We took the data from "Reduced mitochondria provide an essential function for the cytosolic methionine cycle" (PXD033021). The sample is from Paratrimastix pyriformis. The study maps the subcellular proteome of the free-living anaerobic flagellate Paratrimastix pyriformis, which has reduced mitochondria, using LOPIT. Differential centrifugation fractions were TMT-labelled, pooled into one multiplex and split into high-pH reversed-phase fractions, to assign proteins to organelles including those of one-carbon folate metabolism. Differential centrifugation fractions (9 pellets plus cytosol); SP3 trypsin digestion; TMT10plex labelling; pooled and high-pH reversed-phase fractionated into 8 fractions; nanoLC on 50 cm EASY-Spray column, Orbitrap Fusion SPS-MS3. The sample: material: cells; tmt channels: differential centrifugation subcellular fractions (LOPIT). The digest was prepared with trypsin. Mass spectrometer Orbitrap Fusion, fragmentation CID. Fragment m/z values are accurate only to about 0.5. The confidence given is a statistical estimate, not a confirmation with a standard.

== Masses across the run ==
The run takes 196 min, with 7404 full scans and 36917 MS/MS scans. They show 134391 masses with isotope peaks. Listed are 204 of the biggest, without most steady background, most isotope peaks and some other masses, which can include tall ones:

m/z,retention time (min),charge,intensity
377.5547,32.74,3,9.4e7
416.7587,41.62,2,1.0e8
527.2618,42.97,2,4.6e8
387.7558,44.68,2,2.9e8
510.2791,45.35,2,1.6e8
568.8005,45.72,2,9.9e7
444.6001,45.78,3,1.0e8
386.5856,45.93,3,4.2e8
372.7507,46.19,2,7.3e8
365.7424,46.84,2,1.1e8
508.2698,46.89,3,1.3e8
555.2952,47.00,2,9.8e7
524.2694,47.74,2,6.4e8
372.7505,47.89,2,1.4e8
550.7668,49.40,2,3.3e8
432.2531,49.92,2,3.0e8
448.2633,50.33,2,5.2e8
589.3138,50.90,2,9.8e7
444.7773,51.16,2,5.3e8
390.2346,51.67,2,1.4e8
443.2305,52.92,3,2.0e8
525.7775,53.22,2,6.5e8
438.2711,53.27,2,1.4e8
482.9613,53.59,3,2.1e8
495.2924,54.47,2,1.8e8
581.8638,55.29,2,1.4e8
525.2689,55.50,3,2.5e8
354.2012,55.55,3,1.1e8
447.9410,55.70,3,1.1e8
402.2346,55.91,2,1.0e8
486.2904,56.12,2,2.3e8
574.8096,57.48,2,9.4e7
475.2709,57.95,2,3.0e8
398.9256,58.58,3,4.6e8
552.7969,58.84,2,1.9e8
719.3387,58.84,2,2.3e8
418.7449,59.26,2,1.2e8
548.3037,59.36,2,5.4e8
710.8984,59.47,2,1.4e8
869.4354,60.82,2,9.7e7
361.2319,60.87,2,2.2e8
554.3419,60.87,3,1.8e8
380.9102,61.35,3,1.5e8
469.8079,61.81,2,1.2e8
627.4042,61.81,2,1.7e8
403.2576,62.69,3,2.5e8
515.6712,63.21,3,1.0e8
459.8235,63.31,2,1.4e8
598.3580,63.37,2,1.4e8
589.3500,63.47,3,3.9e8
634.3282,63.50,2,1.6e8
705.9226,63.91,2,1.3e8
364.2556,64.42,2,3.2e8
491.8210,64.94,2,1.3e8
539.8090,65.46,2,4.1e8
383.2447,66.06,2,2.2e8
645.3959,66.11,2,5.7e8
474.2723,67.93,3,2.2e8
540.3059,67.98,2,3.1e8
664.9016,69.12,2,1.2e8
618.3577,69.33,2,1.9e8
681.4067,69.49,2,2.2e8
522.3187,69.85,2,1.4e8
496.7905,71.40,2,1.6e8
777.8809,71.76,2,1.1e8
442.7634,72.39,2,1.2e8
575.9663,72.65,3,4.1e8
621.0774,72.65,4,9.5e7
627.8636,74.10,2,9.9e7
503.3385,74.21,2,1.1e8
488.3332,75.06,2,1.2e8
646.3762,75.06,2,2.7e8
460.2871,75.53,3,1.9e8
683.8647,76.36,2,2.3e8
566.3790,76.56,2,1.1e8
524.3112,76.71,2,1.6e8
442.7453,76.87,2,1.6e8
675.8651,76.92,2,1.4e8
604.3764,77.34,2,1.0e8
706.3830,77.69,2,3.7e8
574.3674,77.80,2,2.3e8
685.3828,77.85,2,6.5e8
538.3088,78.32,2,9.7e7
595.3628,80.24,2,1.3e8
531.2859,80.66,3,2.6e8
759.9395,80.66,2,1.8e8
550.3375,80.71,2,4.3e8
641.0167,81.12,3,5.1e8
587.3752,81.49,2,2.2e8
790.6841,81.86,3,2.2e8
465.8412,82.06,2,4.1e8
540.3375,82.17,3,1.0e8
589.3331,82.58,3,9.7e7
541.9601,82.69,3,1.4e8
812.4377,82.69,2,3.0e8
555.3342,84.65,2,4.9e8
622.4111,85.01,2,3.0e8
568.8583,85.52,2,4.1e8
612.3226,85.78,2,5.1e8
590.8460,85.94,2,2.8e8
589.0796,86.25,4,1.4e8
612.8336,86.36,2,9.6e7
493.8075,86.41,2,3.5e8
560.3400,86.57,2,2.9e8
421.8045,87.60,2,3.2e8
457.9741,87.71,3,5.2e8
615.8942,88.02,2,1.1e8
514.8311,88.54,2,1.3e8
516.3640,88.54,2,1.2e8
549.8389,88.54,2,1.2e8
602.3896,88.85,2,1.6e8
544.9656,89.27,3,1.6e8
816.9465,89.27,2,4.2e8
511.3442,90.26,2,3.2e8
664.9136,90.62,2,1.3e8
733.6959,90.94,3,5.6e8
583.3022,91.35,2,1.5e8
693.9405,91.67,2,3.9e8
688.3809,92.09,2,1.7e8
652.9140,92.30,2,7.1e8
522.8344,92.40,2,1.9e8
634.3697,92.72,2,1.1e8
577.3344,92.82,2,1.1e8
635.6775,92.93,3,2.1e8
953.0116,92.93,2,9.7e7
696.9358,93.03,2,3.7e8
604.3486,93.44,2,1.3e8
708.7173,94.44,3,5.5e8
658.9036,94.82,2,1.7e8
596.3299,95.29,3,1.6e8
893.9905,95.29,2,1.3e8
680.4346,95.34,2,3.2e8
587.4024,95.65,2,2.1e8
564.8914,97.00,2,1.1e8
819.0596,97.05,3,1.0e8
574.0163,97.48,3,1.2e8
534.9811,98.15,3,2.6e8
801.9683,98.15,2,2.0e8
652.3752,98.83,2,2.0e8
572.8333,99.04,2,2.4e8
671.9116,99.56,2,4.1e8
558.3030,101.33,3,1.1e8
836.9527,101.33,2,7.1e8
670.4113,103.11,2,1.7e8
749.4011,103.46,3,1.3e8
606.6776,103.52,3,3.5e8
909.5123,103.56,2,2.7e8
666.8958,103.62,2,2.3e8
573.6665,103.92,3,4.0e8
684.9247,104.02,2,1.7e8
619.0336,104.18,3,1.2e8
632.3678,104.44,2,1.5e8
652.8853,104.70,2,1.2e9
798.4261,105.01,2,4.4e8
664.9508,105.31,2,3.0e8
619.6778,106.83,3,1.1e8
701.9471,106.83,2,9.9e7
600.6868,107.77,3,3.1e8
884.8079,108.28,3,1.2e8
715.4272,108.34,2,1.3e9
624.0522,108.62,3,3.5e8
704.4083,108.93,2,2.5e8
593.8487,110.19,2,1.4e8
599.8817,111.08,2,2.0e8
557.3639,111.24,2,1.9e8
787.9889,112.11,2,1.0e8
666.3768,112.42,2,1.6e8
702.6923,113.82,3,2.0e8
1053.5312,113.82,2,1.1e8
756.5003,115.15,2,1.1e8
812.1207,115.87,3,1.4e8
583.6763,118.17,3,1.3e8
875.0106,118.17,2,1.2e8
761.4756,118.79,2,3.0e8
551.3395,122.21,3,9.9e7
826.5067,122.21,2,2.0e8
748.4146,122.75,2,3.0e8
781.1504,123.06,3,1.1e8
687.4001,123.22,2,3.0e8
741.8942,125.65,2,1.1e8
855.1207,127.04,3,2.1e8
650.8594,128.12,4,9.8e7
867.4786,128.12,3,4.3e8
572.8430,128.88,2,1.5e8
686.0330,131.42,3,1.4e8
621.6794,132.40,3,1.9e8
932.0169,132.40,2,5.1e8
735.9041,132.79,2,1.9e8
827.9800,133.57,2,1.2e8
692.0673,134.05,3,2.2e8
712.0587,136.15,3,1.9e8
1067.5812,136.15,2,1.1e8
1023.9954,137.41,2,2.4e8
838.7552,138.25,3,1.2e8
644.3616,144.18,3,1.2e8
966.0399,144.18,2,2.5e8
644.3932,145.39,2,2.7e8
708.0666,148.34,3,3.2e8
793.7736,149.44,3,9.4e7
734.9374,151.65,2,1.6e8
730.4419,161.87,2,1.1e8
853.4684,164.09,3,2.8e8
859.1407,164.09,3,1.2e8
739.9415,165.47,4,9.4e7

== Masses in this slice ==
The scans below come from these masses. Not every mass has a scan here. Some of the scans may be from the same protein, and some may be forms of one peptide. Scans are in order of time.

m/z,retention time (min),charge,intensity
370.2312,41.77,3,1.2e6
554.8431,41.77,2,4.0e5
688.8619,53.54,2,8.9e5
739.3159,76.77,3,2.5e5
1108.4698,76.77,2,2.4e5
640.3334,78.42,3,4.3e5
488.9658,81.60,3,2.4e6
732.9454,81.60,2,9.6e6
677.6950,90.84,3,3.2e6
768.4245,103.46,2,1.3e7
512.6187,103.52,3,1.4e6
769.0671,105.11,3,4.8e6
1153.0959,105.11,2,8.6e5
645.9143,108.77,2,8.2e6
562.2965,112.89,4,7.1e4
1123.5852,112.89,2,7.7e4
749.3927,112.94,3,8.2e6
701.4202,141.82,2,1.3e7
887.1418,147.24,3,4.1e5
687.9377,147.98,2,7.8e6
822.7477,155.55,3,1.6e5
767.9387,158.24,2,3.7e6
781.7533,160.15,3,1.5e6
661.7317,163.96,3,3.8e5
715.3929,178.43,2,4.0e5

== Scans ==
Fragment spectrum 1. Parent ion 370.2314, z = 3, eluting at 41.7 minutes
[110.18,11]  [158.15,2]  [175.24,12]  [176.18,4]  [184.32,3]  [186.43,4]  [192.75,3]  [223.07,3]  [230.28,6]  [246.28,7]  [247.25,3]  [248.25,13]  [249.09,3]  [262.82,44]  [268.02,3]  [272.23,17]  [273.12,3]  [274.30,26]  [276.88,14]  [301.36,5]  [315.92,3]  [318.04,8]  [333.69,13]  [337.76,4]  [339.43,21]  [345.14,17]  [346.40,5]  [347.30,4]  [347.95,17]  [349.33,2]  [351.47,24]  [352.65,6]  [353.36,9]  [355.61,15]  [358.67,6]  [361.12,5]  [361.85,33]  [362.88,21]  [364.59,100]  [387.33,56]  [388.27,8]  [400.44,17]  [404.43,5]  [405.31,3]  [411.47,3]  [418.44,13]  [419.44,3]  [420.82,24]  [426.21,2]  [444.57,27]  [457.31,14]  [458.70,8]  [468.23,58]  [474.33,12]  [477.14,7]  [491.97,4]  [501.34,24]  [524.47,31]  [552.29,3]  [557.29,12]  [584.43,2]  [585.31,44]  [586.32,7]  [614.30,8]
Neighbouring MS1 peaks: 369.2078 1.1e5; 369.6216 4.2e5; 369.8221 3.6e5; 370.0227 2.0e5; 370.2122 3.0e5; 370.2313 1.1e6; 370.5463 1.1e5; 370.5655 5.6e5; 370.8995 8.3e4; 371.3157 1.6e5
First choice: (tmt)-AVGQHLVR
How sure: 99%
Alternatives: nothing close
Source protein: Highly reducing polyketide synthase sdnO (PAPYR_8743, A0ABQ8UFG9)
Fragment annotation: 364.59 = parent-H2O^3+ | 468.23 = b7^2+ | 387.33 = y3 | 262.82 = y4^2+ | 585.31 = b4 | 361.85 = b5^2+ | 524.47 = y4 | 274.30 = y2 | 400.44 = b2 | 355.61 = y6^2+ | 457.31 = b3 | 418.44 = b6^2+ | 175.24 = y1 | 110.18 = imm. H | 388.27 = y3 13C | 586.32 = b4 13C | 301.36 = b1 | 158.15 = y1-NH3

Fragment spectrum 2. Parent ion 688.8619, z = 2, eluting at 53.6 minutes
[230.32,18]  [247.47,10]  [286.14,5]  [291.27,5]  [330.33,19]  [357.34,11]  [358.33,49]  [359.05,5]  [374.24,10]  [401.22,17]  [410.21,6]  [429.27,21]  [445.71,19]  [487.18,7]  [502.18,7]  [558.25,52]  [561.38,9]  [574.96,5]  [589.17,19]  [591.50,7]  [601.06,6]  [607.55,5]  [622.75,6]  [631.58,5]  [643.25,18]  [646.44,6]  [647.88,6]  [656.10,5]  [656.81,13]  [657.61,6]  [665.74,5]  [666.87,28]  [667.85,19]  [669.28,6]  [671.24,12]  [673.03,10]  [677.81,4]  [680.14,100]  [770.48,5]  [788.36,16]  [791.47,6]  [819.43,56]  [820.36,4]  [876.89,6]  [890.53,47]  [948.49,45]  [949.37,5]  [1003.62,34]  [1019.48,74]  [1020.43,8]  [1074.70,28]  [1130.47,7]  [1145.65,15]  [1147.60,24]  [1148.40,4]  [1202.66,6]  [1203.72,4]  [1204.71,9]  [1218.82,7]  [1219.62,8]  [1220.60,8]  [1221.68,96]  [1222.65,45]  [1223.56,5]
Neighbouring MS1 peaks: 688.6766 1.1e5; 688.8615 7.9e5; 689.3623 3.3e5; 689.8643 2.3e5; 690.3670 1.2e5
First choice: (tmt)-QAC(cam)TEALAAGR
How sure: 99%
Alternatives: nothing close
Source protein: Highly reducing polyketide synthase sdnO (PAPYR_8743, A0ABQ8UFG9)
Fragment annotation: 680.14 = parent-H2O^2+ | 1019.48 = y10 | 819.43 = b5 | 558.25 = y6 | 358.33 = b1 | 890.53 = b6 | 948.49 = y9 | 1003.62 = b7 | 1074.70 = b8 | 429.27 = b2 | 589.17 = b3 | 330.33 = a1 | 401.22 = a2 | 788.36 = y8 | 1145.65 = b9 | 357.34 = y4-NH3 | 374.24 = y4 | 561.38 = a3 | 1020.43 = y10 13C | 669.28 = y7-H2O | 1202.66 = b10 | 791.47 = a5 | 949.37 = y9 13C | 770.48 = y8-H2O | 286.14 = y3-NH3 | 820.36 = b5 13C | 1203.72 = b10 13C

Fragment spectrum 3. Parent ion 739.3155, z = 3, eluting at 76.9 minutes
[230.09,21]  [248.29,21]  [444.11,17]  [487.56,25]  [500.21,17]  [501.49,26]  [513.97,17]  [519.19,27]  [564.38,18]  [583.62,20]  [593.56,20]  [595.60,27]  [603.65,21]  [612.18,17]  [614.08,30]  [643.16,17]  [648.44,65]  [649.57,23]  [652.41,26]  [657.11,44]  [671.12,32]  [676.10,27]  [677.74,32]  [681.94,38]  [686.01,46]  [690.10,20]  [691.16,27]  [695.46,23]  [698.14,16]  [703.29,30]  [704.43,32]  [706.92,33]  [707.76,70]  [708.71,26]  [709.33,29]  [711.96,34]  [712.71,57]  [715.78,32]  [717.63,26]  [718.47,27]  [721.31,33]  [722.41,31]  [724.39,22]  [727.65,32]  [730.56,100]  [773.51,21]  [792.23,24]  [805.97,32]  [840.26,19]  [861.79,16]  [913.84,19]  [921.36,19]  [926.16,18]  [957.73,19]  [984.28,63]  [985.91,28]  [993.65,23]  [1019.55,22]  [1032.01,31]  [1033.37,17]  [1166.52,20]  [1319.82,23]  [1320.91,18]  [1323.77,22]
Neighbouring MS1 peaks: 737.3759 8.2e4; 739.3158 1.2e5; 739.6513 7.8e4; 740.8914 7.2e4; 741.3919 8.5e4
First choice: (tmt)-DVDDEDTFEEGSEESAGR
How sure: 99%
Alternatives: nothing close
Source protein: Highly reducing polyketide synthase sdnO (PAPYR_8743, A0ABQ8UFG9)
Fragment annotation: 707.76 = y13^2+ | 648.44 = y6 or b9^2+ | 712.71 = b10^2+ | 519.19 = y5 | 792.23 = y8 | 1019.55 = b7 | 1166.52 = b8 | 913.84 = b14^2+ | 921.36 = y9 | 957.73 = b15^2+ | 444.11 = b2

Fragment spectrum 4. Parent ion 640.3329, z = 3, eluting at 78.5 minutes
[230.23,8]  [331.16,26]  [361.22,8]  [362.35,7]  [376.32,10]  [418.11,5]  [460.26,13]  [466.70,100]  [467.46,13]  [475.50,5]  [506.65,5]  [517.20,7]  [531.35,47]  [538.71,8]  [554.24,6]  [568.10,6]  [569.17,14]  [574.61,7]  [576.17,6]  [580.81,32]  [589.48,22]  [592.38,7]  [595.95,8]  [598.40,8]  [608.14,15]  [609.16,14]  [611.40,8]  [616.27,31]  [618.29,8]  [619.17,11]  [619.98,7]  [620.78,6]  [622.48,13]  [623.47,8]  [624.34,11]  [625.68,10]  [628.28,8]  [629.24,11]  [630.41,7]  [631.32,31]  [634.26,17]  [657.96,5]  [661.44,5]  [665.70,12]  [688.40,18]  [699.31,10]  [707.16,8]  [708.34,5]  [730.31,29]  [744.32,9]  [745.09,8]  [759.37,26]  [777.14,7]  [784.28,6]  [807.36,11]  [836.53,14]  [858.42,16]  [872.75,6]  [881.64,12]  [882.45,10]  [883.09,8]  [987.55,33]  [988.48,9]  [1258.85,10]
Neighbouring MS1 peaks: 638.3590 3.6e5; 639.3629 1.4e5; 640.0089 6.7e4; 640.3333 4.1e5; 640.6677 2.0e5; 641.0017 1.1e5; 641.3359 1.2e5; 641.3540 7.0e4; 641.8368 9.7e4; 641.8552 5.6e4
First choice: (tmt)-RC(cam)DVGDEVAVEATLR
How sure: 99%
Alternatives: nothing close
Source protein: Highly reducing polyketide synthase sdnO (PAPYR_8743, A0ABQ8UFG9)
Fragment annotation: 466.70 = b6^2+ | 531.35 = b7^2+ | 987.55 = y9 | 616.27 = b9^2+ | 730.31 = b11^2+ | 331.16 = b3^2+ | 759.37 = y7 | 688.40 = y6 | 858.42 = y8 | 460.26 = y4 | 665.70 = b10^2+ | 807.36 = b13-H2O^2+ | 988.48 = y9 13C | 661.44 = b3

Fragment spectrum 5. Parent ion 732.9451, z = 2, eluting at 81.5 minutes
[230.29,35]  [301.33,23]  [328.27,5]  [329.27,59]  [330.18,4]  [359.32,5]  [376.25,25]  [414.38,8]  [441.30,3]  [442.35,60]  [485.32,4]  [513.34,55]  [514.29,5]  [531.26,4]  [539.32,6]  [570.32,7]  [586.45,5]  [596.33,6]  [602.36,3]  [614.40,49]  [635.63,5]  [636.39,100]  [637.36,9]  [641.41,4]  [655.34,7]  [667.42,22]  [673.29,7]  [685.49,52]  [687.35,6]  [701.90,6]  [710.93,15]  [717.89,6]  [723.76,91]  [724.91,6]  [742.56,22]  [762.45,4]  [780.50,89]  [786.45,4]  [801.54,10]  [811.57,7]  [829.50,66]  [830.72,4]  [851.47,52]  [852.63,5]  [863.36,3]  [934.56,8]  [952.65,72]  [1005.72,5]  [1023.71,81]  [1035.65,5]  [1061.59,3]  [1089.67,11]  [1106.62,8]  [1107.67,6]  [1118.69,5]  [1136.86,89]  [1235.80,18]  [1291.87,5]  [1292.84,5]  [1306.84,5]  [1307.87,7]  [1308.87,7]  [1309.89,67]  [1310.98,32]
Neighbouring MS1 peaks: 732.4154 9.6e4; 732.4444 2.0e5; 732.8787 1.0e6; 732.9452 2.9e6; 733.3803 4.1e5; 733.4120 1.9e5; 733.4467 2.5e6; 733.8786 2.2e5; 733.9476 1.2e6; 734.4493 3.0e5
First choice: (tmt)-VIATAGSPYK(tmt)
How sure: 99%
Alternatives: nothing close
Source protein: Highly reducing polyketide synthase sdnO (PAPYR_8743, A0ABQ8UFG9)
Fragment annotation: 636.39 = y3 | 1136.86 = y9 | 780.50 = y5 | 1023.71 = y8 | 952.65 = y7 | 829.50 = b7 | 442.35 = b2 | 329.27 = b1 | 513.34 = b3 | 685.49 = b5 | 851.47 = y6 | 614.40 = b4 | 376.25 = y1 | 301.33 = a1 | 667.42 = b5-H2O | 742.56 = b6 | 1089.67 = b9 | 801.54 = a7 | 637.36 = y3 13C | 414.38 = a2 | 934.56 = y7-H2O | 811.57 = b7-H2O | 596.33 = b4-H2O | 539.32 = y2 | 1005.72 = y8-H2O | 359.32 = y1-NH3 | 586.45 = a4 | 1118.69 = y9-H2O | 852.63 = y6 13C | 514.29 = b3 13C | 762.45 = y5-H2O | 485.32 = a3

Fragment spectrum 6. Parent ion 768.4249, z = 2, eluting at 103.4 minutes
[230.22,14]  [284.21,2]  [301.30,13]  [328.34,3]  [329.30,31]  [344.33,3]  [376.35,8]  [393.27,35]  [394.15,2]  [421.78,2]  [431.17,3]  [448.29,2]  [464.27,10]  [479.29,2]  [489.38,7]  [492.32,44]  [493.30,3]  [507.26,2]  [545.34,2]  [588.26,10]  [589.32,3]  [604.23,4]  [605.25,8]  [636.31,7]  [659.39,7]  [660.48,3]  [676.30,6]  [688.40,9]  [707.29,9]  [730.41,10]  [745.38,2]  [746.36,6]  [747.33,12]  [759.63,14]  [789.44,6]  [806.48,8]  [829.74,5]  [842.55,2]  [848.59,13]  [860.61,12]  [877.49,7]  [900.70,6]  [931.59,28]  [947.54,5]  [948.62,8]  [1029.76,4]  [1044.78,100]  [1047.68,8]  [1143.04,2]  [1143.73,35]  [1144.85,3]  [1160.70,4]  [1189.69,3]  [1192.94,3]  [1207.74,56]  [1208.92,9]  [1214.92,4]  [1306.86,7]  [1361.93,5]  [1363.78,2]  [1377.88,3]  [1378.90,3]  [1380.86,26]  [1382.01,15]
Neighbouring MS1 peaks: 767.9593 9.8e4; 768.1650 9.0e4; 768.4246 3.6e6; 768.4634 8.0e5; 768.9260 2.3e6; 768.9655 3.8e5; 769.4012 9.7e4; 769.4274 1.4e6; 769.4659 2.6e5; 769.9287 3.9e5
First choice: (tmt)-VYPVTAAPDAFR
How sure: 99%
Alternatives: nothing close
Source protein: Highly reducing polyketide synthase sdnO (PAPYR_8743, A0ABQ8UFG9)
Fragment annotation: 1044.78 = y10 | 1207.74 = y11 | 492.32 = b2 | 1143.73 = b9 | 393.27 = y3 | 329.30 = b1 | 931.59 = b7 | 759.63 = parent-H2O^2+ | 848.59 = y8 | 301.30 = a1 | 747.33 = y7 | 860.61 = b6 | 730.41 = y7-NH3 | 588.26 = y5-NH3 | 464.27 = a2 | 1208.92 = y11 13C | 688.40 = b4 | 605.25 = y5 | 376.35 = y3-NH3 | 659.39 = y6-NH3 | 676.30 = y6 | 789.44 = b5 | 947.54 = y9 | 1361.93 = b11 | 1144.85 = b9 13C | 1189.69 = y11-H2O | 493.30 = b2 13C | 842.55 = b6-H2O | 394.15 = y3 13C

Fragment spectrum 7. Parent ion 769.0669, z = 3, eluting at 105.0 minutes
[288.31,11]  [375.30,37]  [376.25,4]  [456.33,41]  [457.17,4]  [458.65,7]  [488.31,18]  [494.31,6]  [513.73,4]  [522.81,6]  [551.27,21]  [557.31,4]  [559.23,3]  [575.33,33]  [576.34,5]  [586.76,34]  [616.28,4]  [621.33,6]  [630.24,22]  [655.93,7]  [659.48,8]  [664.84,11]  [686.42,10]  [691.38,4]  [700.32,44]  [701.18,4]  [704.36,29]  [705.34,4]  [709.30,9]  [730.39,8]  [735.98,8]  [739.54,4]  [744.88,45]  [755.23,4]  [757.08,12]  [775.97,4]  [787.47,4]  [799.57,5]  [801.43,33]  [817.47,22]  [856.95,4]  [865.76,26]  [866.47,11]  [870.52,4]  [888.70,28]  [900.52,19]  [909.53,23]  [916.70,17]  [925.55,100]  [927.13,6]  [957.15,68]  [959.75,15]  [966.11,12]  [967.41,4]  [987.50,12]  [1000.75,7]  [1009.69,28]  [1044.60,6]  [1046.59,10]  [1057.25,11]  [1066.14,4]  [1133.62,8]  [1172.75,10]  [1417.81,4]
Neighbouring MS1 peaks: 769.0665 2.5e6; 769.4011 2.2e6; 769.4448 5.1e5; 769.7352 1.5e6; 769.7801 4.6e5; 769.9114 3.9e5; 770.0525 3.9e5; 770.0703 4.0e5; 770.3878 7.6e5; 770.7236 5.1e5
First choice: (tmt)-ATAGEAGEAGGASSAALESLSLR
How sure: 99%
Alternatives: nothing close
Source protein: Highly reducing polyketide synthase sdnO (PAPYR_8743, A0ABQ8UFG9)
Fragment annotation: 957.15 = b20-H2O^2+ | 744.88 = b16^2+ | 700.32 = b15-H2O^2+ | 375.30 = y3 | 586.76 = b12^2+ | 575.33 = y5 | 801.43 = b17^2+ | 704.36 = y6 | 888.70 = y19^2+ | 1009.69 = b21^2+ | 865.76 = b18^2+ | 909.53 = b19^2+ | 817.47 = y7 | 630.24 = b13^2+ | 551.27 = b11^2+ | 900.52 = b19-H2O^2+ | 488.31 = y4 | 959.75 = y9 | 987.50 = b9 | 966.11 = b20^2+ | 664.84 = b14-H2O^2+ | 288.31 = y2 or y5^2+ | 1057.25 = b22-H2O^2+ | 1046.59 = y10 | 686.42 = y6-H2O or y15-H2O^2+ | 709.30 = b15^2+ | 659.48 = b5 | 1133.62 = y11 | 735.98 = b16-H2O^2+ | 730.39 = b6 | 621.33 = b13-H2O^2+ | 1044.60 = b10 | 799.57 = y7-H2O | 576.34 = y5 13C | 856.95 = b18-H2O^2+ | 705.34 = y6 13C | 787.47 = b7 | 870.52 = y8-H2O | 1066.14 = b22^2+ | 1417.81 = b15 | 376.25 = y3 13C | 557.31 = y5-H2O

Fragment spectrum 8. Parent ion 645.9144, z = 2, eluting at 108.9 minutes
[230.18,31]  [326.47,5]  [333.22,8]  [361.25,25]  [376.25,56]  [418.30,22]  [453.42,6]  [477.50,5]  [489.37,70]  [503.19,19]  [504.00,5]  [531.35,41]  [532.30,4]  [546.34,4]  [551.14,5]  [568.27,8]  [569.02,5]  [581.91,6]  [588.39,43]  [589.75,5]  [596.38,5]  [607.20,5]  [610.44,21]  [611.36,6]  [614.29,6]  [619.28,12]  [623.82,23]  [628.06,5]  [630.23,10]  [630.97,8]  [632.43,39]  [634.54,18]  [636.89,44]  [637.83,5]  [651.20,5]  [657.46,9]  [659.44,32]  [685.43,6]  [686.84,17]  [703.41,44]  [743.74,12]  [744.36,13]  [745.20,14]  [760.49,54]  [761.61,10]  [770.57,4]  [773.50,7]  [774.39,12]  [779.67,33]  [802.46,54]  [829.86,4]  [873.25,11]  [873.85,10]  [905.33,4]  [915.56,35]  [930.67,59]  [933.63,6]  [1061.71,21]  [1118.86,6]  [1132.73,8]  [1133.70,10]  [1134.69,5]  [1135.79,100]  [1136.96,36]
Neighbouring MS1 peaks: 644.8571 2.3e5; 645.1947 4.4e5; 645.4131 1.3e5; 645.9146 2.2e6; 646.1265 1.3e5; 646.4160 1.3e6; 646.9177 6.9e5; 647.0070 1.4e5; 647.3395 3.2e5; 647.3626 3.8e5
First choice: (tmt)-MGLTAVLK(tmt)
How sure: 99%
Alternatives: nothing close
Source protein: Highly reducing polyketide synthase sdnO (PAPYR_8743, A0ABQ8UFG9)
Fragment annotation: 489.37 = y2 | 930.67 = y7 | 376.25 = y1 | 760.49 = y5 | 802.46 = b6 | 636.89 = parent-H2O^2+ | 703.41 = b5 | 588.39 = y3 | 531.35 = b3 | 632.43 = b4 | 915.56 = b7 | 659.44 = y4 | 361.25 = b1 | 418.30 = b2 | 503.19 = a3 | 761.61 = y5 13C | 333.22 = a1 | 614.29 = b4-H2O | 685.43 = b5-H2O | 532.30 = b3 13C

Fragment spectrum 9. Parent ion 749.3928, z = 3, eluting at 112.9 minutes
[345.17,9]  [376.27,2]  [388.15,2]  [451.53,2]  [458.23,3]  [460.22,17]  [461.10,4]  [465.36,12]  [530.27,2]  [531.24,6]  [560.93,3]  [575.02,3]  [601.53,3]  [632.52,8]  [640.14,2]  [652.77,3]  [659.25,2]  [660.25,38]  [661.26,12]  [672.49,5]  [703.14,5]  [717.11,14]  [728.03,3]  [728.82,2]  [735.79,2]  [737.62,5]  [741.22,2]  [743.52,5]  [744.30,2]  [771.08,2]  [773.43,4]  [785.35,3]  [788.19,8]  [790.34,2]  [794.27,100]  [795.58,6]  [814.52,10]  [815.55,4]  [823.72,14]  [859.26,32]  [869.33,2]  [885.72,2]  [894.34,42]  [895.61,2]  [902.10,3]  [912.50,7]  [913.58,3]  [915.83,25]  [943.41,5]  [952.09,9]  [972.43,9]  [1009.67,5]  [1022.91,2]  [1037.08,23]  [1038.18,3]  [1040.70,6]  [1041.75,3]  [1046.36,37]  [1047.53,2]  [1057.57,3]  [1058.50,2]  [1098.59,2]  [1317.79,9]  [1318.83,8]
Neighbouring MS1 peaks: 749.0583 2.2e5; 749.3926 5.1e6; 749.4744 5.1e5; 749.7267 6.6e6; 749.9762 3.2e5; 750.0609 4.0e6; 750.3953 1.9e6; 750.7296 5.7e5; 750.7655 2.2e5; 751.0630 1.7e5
First choice: (tmt)-DDAELRPYNEAAAALLER
How sure: 99%
Alternatives: nothing close
Source protein: Highly reducing polyketide synthase sdnO (PAPYR_8743, A0ABQ8UFG9)
Fragment annotation: 794.27 = y14^2+ | 894.34 = y16^2+ | 660.25 = b4 | 859.26 = b14^2+ | 915.83 = b15^2+ | 460.22 = b2 | 823.72 = b13^2+ | 717.11 = b10^2+ | 661.26 = b4 13C | 465.36 = b6^2+ | 814.52 = y8 | 1317.79 = y12 | 345.17 = b1 | 972.43 = b16^2+ | 1318.83 = y12 13C | 912.50 = b6-NH3 | 531.24 = b3 | 672.49 = y6 | 737.62 = y13^2+ | 943.41 = y9 | 815.55 = y8 13C | 461.10 = b2 13C | 773.43 = b5 | 1057.57 = y10 | 913.58 = b6-NH3 13C | 1058.50 = y10 13C | 530.27 = y4

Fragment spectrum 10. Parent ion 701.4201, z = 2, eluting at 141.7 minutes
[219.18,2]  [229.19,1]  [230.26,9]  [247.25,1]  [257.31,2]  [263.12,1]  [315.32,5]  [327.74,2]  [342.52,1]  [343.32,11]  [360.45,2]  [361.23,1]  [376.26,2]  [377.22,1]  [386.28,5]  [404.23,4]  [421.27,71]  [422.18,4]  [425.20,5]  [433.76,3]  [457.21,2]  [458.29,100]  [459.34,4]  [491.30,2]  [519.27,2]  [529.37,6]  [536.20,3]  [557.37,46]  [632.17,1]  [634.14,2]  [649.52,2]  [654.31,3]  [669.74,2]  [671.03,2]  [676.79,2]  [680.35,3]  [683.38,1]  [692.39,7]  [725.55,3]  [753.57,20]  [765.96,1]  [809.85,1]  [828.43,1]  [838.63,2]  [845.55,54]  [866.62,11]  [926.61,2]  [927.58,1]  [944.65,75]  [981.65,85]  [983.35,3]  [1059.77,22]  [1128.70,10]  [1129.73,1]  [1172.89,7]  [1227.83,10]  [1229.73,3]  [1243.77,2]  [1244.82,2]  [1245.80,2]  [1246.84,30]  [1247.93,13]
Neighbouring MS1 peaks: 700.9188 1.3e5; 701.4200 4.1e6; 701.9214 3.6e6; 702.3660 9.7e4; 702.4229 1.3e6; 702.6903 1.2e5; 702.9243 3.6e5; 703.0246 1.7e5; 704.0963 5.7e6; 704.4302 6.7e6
First choice: (tmt)-LDVPVIDFVR
How sure: 99%
Alternatives: nothing close
Source protein: Highly reducing polyketide synthase sdnO (PAPYR_8743, A0ABQ8UFG9)
Fragment annotation: 458.29 = b2 | 981.65 = b7 | 944.65 = y8 | 421.27 = y3 | 845.55 = y7 | 557.37 = b3 | 1059.77 = y9 | 753.57 = b5 | 866.62 = b6 | 343.32 = b1 | 1227.83 = b9 | 1128.70 = b8 | 692.39 = parent-H2O^2+ | 529.37 = a3 | 315.32 = a1 | 459.34 = b2 13C | 422.18 = y3 13C | 404.23 = y3-NH3 | 536.20 = y4 | 725.55 = a5 | 519.27 = y4-NH3 | 257.31 = y2-NH3 | 926.61 = y8-H2O | 1129.73 = b8 13C

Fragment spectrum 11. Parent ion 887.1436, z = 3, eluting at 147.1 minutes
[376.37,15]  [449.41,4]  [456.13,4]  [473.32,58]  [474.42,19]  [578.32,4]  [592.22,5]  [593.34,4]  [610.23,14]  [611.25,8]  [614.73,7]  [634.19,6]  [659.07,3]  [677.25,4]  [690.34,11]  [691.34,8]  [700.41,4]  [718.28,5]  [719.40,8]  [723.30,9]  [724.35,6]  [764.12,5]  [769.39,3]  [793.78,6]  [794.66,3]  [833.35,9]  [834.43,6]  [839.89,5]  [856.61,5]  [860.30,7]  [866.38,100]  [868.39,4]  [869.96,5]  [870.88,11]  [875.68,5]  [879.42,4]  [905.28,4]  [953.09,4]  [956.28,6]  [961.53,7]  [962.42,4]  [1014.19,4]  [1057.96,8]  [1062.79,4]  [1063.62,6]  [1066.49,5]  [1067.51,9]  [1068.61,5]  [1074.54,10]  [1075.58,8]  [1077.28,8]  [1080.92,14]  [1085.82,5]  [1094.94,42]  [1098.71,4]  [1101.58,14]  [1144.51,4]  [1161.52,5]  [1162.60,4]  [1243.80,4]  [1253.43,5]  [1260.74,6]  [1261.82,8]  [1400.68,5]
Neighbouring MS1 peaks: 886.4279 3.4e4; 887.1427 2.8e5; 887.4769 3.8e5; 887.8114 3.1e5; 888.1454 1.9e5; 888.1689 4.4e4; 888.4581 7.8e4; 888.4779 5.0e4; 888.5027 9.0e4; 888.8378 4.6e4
First choice: (tmt)-DM(ox)LLDQLSVGDFEEVLHPK(tmt)
How sure: 99%
Alternatives: nothing close
Source protein: Highly reducing polyketide synthase sdnO (PAPYR_8743, A0ABQ8UFG9)
Fragment annotation: 473.32 = y2 | 474.42 = y2 13C | 376.37 = y1 | 610.23 = y3 | 690.34 = a4 | 1074.54 = b7 | 833.35 = b5 | 723.30 = y4 | 611.25 = y3 13C | 1075.58 = b7 13C | 961.53 = b6 | 1063.62 = y7-NH3 | 1260.74 = b9 | 834.43 = b5 13C | 718.28 = b4 | 1161.52 = b8 | 1144.51 = b8-NH3 | 962.42 = b6 13C

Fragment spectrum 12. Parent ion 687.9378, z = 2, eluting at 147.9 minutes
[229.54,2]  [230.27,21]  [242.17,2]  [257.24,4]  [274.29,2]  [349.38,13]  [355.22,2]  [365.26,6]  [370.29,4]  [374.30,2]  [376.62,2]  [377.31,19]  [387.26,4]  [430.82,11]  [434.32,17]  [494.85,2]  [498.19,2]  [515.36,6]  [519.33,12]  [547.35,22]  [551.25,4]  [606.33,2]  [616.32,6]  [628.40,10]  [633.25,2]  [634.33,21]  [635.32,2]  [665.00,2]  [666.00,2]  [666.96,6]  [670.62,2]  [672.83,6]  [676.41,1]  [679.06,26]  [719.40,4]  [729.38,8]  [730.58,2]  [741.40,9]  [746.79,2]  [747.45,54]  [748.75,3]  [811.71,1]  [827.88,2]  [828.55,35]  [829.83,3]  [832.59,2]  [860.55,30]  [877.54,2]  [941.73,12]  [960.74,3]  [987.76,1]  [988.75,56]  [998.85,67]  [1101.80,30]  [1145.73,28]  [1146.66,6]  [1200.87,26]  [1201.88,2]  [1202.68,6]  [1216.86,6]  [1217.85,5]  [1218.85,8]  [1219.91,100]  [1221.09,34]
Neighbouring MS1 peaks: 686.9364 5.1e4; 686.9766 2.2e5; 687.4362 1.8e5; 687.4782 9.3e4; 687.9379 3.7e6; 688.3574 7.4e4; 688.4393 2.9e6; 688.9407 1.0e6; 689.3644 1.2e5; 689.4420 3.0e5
First choice: (tmt)-FGLSLLQIVR
How sure: 99%
Alternatives: nothing close
Source protein: Highly reducing polyketide synthase sdnO (PAPYR_8743, A0ABQ8UFG9)
Fragment annotation: 998.85 = y9 | 988.75 = b7 | 747.45 = b5 | 828.55 = y7 | 860.55 = b6 | 1101.80 = b8 | 1200.87 = b9 | 679.06 = parent-H2O^2+ | 547.35 = b3 | 634.33 = b4 | 377.31 = b1 | 434.32 = b2 | 349.38 = a1 | 519.33 = a3 | 941.73 = y8 | 628.40 = y5 | 741.40 = y6 | 729.38 = b5-H2O | 616.32 = b4-H2O | 515.36 = y4 | 257.24 = y2-NH3 | 370.29 = y3-NH3 | 387.26 = y3 | 719.40 = a5 | 960.74 = a7 | 1201.88 = b9 13C | 832.59 = a6 | 606.33 = a4 | 635.32 = b4 13C | 730.58 = b5-H2O 13C | 274.29 = y2

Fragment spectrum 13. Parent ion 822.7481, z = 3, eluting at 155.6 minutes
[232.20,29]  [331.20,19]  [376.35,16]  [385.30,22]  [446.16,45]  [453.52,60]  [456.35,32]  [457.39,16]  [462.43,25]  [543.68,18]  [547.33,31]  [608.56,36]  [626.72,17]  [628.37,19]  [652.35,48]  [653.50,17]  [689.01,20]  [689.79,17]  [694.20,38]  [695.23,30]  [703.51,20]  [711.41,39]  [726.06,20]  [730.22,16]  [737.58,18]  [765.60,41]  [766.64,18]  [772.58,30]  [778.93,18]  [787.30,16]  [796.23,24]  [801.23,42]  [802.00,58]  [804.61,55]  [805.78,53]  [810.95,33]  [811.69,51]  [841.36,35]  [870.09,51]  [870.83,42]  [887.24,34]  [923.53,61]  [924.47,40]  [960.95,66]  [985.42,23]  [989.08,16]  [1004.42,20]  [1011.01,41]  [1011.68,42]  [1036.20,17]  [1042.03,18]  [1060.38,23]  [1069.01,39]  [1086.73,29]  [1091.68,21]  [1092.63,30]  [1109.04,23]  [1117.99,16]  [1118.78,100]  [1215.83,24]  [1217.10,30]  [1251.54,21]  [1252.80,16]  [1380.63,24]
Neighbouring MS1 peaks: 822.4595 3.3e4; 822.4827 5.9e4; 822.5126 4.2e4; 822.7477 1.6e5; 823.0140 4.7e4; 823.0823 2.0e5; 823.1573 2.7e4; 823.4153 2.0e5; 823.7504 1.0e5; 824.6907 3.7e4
First choice: (tmt)-LLPVLSAYEC(cam)SYM(ox)FTDVGR
How sure: 99%
Alternatives: nothing close
Source protein: Highly reducing polyketide synthase sdnO (PAPYR_8743, A0ABQ8UFG9)
Fragment annotation: 960.95 = b14^2+ | 923.53 = b7 | 652.35 = b4 | 446.16 = y4 | 1011.01 = b15^2+ | 765.60 = b5 | 924.47 = b7 13C | 1069.01 = b16^2+ | 694.20 = y6 | 608.56 = b9^2+ | 841.36 = y7 | 887.24 = b13^2+ | 456.35 = b2 | 547.33 = y5 | 772.58 = y12^2+ | 232.20 = y2 | 1086.73 = b8 | 462.43 = b7^2+ | 1380.63 = y11 | 1109.04 = b17-H2O^2+ | 1251.54 = y10 | 1004.42 = y8 | 331.20 = y3 | 766.64 = b5 13C | 653.50 = b4 13C | 626.72 = y10^2+ | 1117.99 = b17^2+

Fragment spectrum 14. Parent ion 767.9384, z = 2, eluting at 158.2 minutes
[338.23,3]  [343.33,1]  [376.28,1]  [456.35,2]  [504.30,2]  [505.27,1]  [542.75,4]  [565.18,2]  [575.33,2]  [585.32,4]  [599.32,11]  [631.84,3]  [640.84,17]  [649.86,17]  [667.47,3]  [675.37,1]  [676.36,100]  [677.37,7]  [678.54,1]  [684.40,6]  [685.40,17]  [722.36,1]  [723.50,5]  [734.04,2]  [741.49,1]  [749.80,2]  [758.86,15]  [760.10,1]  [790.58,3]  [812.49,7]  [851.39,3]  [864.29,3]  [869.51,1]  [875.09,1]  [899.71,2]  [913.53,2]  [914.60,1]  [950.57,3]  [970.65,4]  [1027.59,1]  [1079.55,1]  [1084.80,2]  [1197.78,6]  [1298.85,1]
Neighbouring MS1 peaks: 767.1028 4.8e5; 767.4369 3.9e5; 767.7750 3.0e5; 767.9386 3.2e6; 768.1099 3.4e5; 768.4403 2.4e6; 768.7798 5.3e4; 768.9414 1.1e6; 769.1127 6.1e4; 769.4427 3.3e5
First choice: (tmt)-ILEVGAGTGGLTAF
How sure: 99%
Alternatives: nothing close
Source protein: Highly reducing polyketide synthase sdnO (PAPYR_8743, A0ABQ8UFG9)
Fragment annotation: 758.86 = parent-H2O^2+ | 812.49 = b6 | 684.40 = b4 | 1197.78 = b11 | 970.65 = b8 | 585.32 = b3 | 851.39 = y10 | 667.47 = b4-NH3 | 950.57 = y11 | 338.23 = y3

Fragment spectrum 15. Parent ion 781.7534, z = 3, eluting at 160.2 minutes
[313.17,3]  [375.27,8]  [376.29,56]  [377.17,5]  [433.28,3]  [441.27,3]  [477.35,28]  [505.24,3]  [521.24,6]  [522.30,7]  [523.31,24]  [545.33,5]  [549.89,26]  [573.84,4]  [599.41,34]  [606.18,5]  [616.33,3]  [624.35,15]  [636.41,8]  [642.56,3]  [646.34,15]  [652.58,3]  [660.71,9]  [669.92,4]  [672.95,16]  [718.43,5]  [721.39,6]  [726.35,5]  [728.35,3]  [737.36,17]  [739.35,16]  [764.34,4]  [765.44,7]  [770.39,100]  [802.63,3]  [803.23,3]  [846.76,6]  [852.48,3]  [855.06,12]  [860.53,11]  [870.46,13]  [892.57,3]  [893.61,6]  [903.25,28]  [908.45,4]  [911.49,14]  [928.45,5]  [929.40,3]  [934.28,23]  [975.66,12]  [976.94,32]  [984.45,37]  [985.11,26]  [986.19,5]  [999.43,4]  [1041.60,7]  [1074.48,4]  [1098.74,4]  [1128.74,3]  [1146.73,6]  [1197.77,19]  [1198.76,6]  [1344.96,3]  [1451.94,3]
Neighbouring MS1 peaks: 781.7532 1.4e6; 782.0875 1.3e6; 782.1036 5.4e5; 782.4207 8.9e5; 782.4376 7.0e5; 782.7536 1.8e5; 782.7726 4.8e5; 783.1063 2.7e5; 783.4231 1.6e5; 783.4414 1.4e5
First choice: (tmt)-LAMTPANLGVFEMDFTK(tmt)
How sure: 99%
Alternatives: nothing close
Source protein: Highly reducing polyketide synthase sdnO (PAPYR_8743, A0ABQ8UFG9)
Fragment annotation: 376.29 = y1 | 984.45 = b16^2+ | 599.41 = b10^2+ | 477.35 = y2 | 549.89 = b9^2+ | 934.28 = b15^2+ | 1197.77 = b10 | 737.36 = b12^2+ | 672.95 = b11^2+ | 739.35 = y4 | 646.34 = b4 | 624.35 = y3 | 911.49 = b7-NH3 | 870.46 = y5 | 975.66 = b16-H2O^2+ | 860.53 = b14^2+ | 765.44 = y11^2+ | 1041.60 = b8 | 1198.76 = b10 13C | 721.39 = y4-H2O | 521.24 = b8^2+ | 545.33 = b3 | 928.45 = b7 | 377.17 = y1 13C | 1098.74 = b9 | 999.43 = y6 | 573.84 = y7^2+ | 852.48 = y5-H2O | 728.35 = b12-H2O^2+ | 929.40 = b7 13C

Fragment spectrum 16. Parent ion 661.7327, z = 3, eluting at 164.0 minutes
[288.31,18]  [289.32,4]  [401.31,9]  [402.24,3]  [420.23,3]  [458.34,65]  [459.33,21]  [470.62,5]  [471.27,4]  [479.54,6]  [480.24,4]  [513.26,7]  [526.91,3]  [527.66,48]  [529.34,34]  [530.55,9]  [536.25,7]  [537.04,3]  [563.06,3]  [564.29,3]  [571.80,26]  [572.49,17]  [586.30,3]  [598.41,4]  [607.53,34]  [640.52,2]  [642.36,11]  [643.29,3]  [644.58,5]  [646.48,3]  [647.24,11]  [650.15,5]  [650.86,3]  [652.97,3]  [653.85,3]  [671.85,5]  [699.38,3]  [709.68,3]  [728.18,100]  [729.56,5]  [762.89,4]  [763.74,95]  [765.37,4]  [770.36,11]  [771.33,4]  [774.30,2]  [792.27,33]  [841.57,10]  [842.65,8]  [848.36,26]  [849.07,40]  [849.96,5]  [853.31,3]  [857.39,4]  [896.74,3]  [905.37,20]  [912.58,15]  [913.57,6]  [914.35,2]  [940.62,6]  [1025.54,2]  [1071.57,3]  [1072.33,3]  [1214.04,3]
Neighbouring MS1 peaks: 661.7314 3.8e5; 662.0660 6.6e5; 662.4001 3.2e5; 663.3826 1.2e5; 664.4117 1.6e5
First choice: (tmt)-PSTALSATIAAQLAGILR
How sure: 99%
Alternatives: nothing close
Source protein: Highly reducing polyketide synthase sdnO (PAPYR_8743, A0ABQ8UFG9)
Fragment annotation: 728.18 = b13^2+ | 763.74 = b14^2+ | 458.34 = y4 | 527.66 = b9-H2O^2+ | 607.53 = b11^2+ | 529.34 = y5 | 792.27 = b15^2+ | 571.80 = b10^2+ | 848.36 = b16^2+ | 459.33 = y4 13C | 905.37 = b17^2+ | 288.31 = y2 | 912.58 = y9 | 642.36 = y6 | 770.36 = y7 | 841.57 = y8 | 401.31 = y3 | 513.26 = y10^2+ | 940.62 = b8-H2O | 913.57 = y9 13C | 771.33 = y7 13C | 598.41 = b11-H2O^2+ | 643.29 = y6 13C | 586.30 = b4 | 402.24 = y3 13C | 1071.57 = b9

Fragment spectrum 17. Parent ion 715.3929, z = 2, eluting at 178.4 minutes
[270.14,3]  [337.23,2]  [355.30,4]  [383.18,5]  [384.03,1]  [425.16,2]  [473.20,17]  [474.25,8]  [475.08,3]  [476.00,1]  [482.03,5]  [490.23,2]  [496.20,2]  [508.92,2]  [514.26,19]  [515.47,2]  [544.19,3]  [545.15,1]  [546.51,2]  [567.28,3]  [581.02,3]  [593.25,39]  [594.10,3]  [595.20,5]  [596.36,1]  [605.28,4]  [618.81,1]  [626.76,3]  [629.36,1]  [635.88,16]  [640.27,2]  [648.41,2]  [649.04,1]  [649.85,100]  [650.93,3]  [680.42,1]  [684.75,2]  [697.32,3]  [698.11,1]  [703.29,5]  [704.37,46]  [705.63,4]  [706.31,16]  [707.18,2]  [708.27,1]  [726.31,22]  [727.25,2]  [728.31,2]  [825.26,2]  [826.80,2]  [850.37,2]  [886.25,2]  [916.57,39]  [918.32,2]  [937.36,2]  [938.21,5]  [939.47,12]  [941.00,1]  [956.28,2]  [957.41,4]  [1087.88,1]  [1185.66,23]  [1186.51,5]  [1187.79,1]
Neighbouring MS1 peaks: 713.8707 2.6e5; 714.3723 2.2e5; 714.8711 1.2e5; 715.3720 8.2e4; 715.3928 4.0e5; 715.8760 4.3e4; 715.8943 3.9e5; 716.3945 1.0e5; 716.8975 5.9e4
First choice: (tmt)-LFDVPDPDGLL
How sure: 99%
Alternatives: nothing close
Source protein: Highly reducing polyketide synthase sdnO (PAPYR_8743, A0ABQ8UFG9)
Fragment annotation: 704.37 = b4 | 916.57 = b6 | 1185.66 = b9 | 726.31 = y7 | 514.26 = y5 | 473.20 = b2-NH3 | 706.31 = parent-H2O^2+ | 1186.51 = b9 13C | 605.28 = b3 | 496.20 = y5-H2O | 727.25 = y7 13C | 825.26 = y8

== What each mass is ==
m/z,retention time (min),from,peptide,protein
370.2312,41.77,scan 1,(tmt)-AVGQHLVR,Highly reducing polyketide synthase sdnO (A0ABQ8UFG9)
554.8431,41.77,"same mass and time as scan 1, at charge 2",(tmt)-AVGQHLVR,Highly reducing polyketide synthase sdnO (A0ABQ8UFG9)
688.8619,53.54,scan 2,(tmt)-QAC(cam)TEALAAGR,Highly reducing polyketide synthase sdnO (A0ABQ8UFG9)
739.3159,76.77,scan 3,(tmt)-DVDDEDTFEEGSEESAGR,Highly reducing polyketide synthase sdnO (A0ABQ8UFG9)
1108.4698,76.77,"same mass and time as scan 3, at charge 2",(tmt)-DVDDEDTFEEGSEESAGR,Highly reducing polyketide synthase sdnO (A0ABQ8UFG9)
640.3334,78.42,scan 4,(tmt)-RC(cam)DVGDEVAVEATLR,Highly reducing polyketide synthase sdnO (A0ABQ8UFG9)
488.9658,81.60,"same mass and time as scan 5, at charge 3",(tmt)-VIATAGSPYK(tmt),Highly reducing polyketide synthase sdnO (A0ABQ8UFG9)
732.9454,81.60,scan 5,(tmt)-VIATAGSPYK(tmt),Highly reducing polyketide synthase sdnO (A0ABQ8UFG9)
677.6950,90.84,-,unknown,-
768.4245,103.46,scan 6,(tmt)-VYPVTAAPDAFR,Highly reducing polyketide synthase sdnO (A0ABQ8UFG9)
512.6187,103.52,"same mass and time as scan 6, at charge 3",(tmt)-VYPVTAAPDAFR,Highly reducing polyketide synthase sdnO (A0ABQ8UFG9)
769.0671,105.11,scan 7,(tmt)-ATAGEAGEAGGASSAALESLSLR,Highly reducing polyketide synthase sdnO (A0ABQ8UFG9)
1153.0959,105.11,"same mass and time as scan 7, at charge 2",(tmt)-ATAGEAGEAGGASSAALESLSLR,Highly reducing polyketide synthase sdnO (A0ABQ8UFG9)
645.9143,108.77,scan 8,(tmt)-MGLTAVLK(tmt),Highly reducing polyketide synthase sdnO (A0ABQ8UFG9)
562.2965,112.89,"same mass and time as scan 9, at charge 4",(tmt)-DDAELRPYNEAAAALLER,Highly reducing polyketide synthase sdnO (A0ABQ8UFG9)
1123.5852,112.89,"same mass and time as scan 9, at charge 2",(tmt)-DDAELRPYNEAAAALLER,Highly reducing polyketide synthase sdnO (A0ABQ8UFG9)
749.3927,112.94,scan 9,(tmt)-DDAELRPYNEAAAALLER,Highly reducing polyketide synthase sdnO (A0ABQ8UFG9)
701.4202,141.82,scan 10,(tmt)-LDVPVIDFVR,Highly reducing polyketide synthase sdnO (A0ABQ8UFG9)
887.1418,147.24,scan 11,(tmt)-DM(ox)LLDQLSVGDFEEVLHPK(tmt),Highly reducing polyketide synthase sdnO (A0ABQ8UFG9)
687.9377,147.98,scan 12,(tmt)-FGLSLLQIVR,Highly reducing polyketide synthase sdnO (A0ABQ8UFG9)
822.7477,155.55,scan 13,(tmt)-LLPVLSAYEC(cam)SYM(ox)FTDVGR,Highly reducing polyketide synthase sdnO (A0ABQ8UFG9)
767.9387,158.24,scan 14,(tmt)-ILEVGAGTGGLTAF,Highly reducing polyketide synthase sdnO (A0ABQ8UFG9)
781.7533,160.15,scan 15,(tmt)-LAMTPANLGVFEMDFTK(tmt),Highly reducing polyketide synthase sdnO (A0ABQ8UFG9)
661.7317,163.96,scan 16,(tmt)-PSTALSATIAAQLAGILR,Highly reducing polyketide synthase sdnO (A0ABQ8UFG9)
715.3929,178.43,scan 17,(tmt)-LFDVPDPDGLL,Highly reducing polyketide synthase sdnO (A0ABQ8UFG9)

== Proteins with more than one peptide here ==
- Scans 1, 2, 3, 4, 5, 6, 7, 8, 9, 10, 11, 12, 13, 14, 15, 16 and 17: 17 peptides of Highly reducing polyketide synthase sdnO (PAPYR_8743, A0ABQ8UFG9). These scans cover residues 1507-1524, 1547-1564, 1577-1609, 2250-2259, 2368-2378, 2386-2397, 2527-2534, 2582-2596, 2617-2635, 2762-2779, 2792-2808, 2838-2860, 2923-2932, 2947-2954, 3036-3045 and 3204-3214 of its 3497 residues.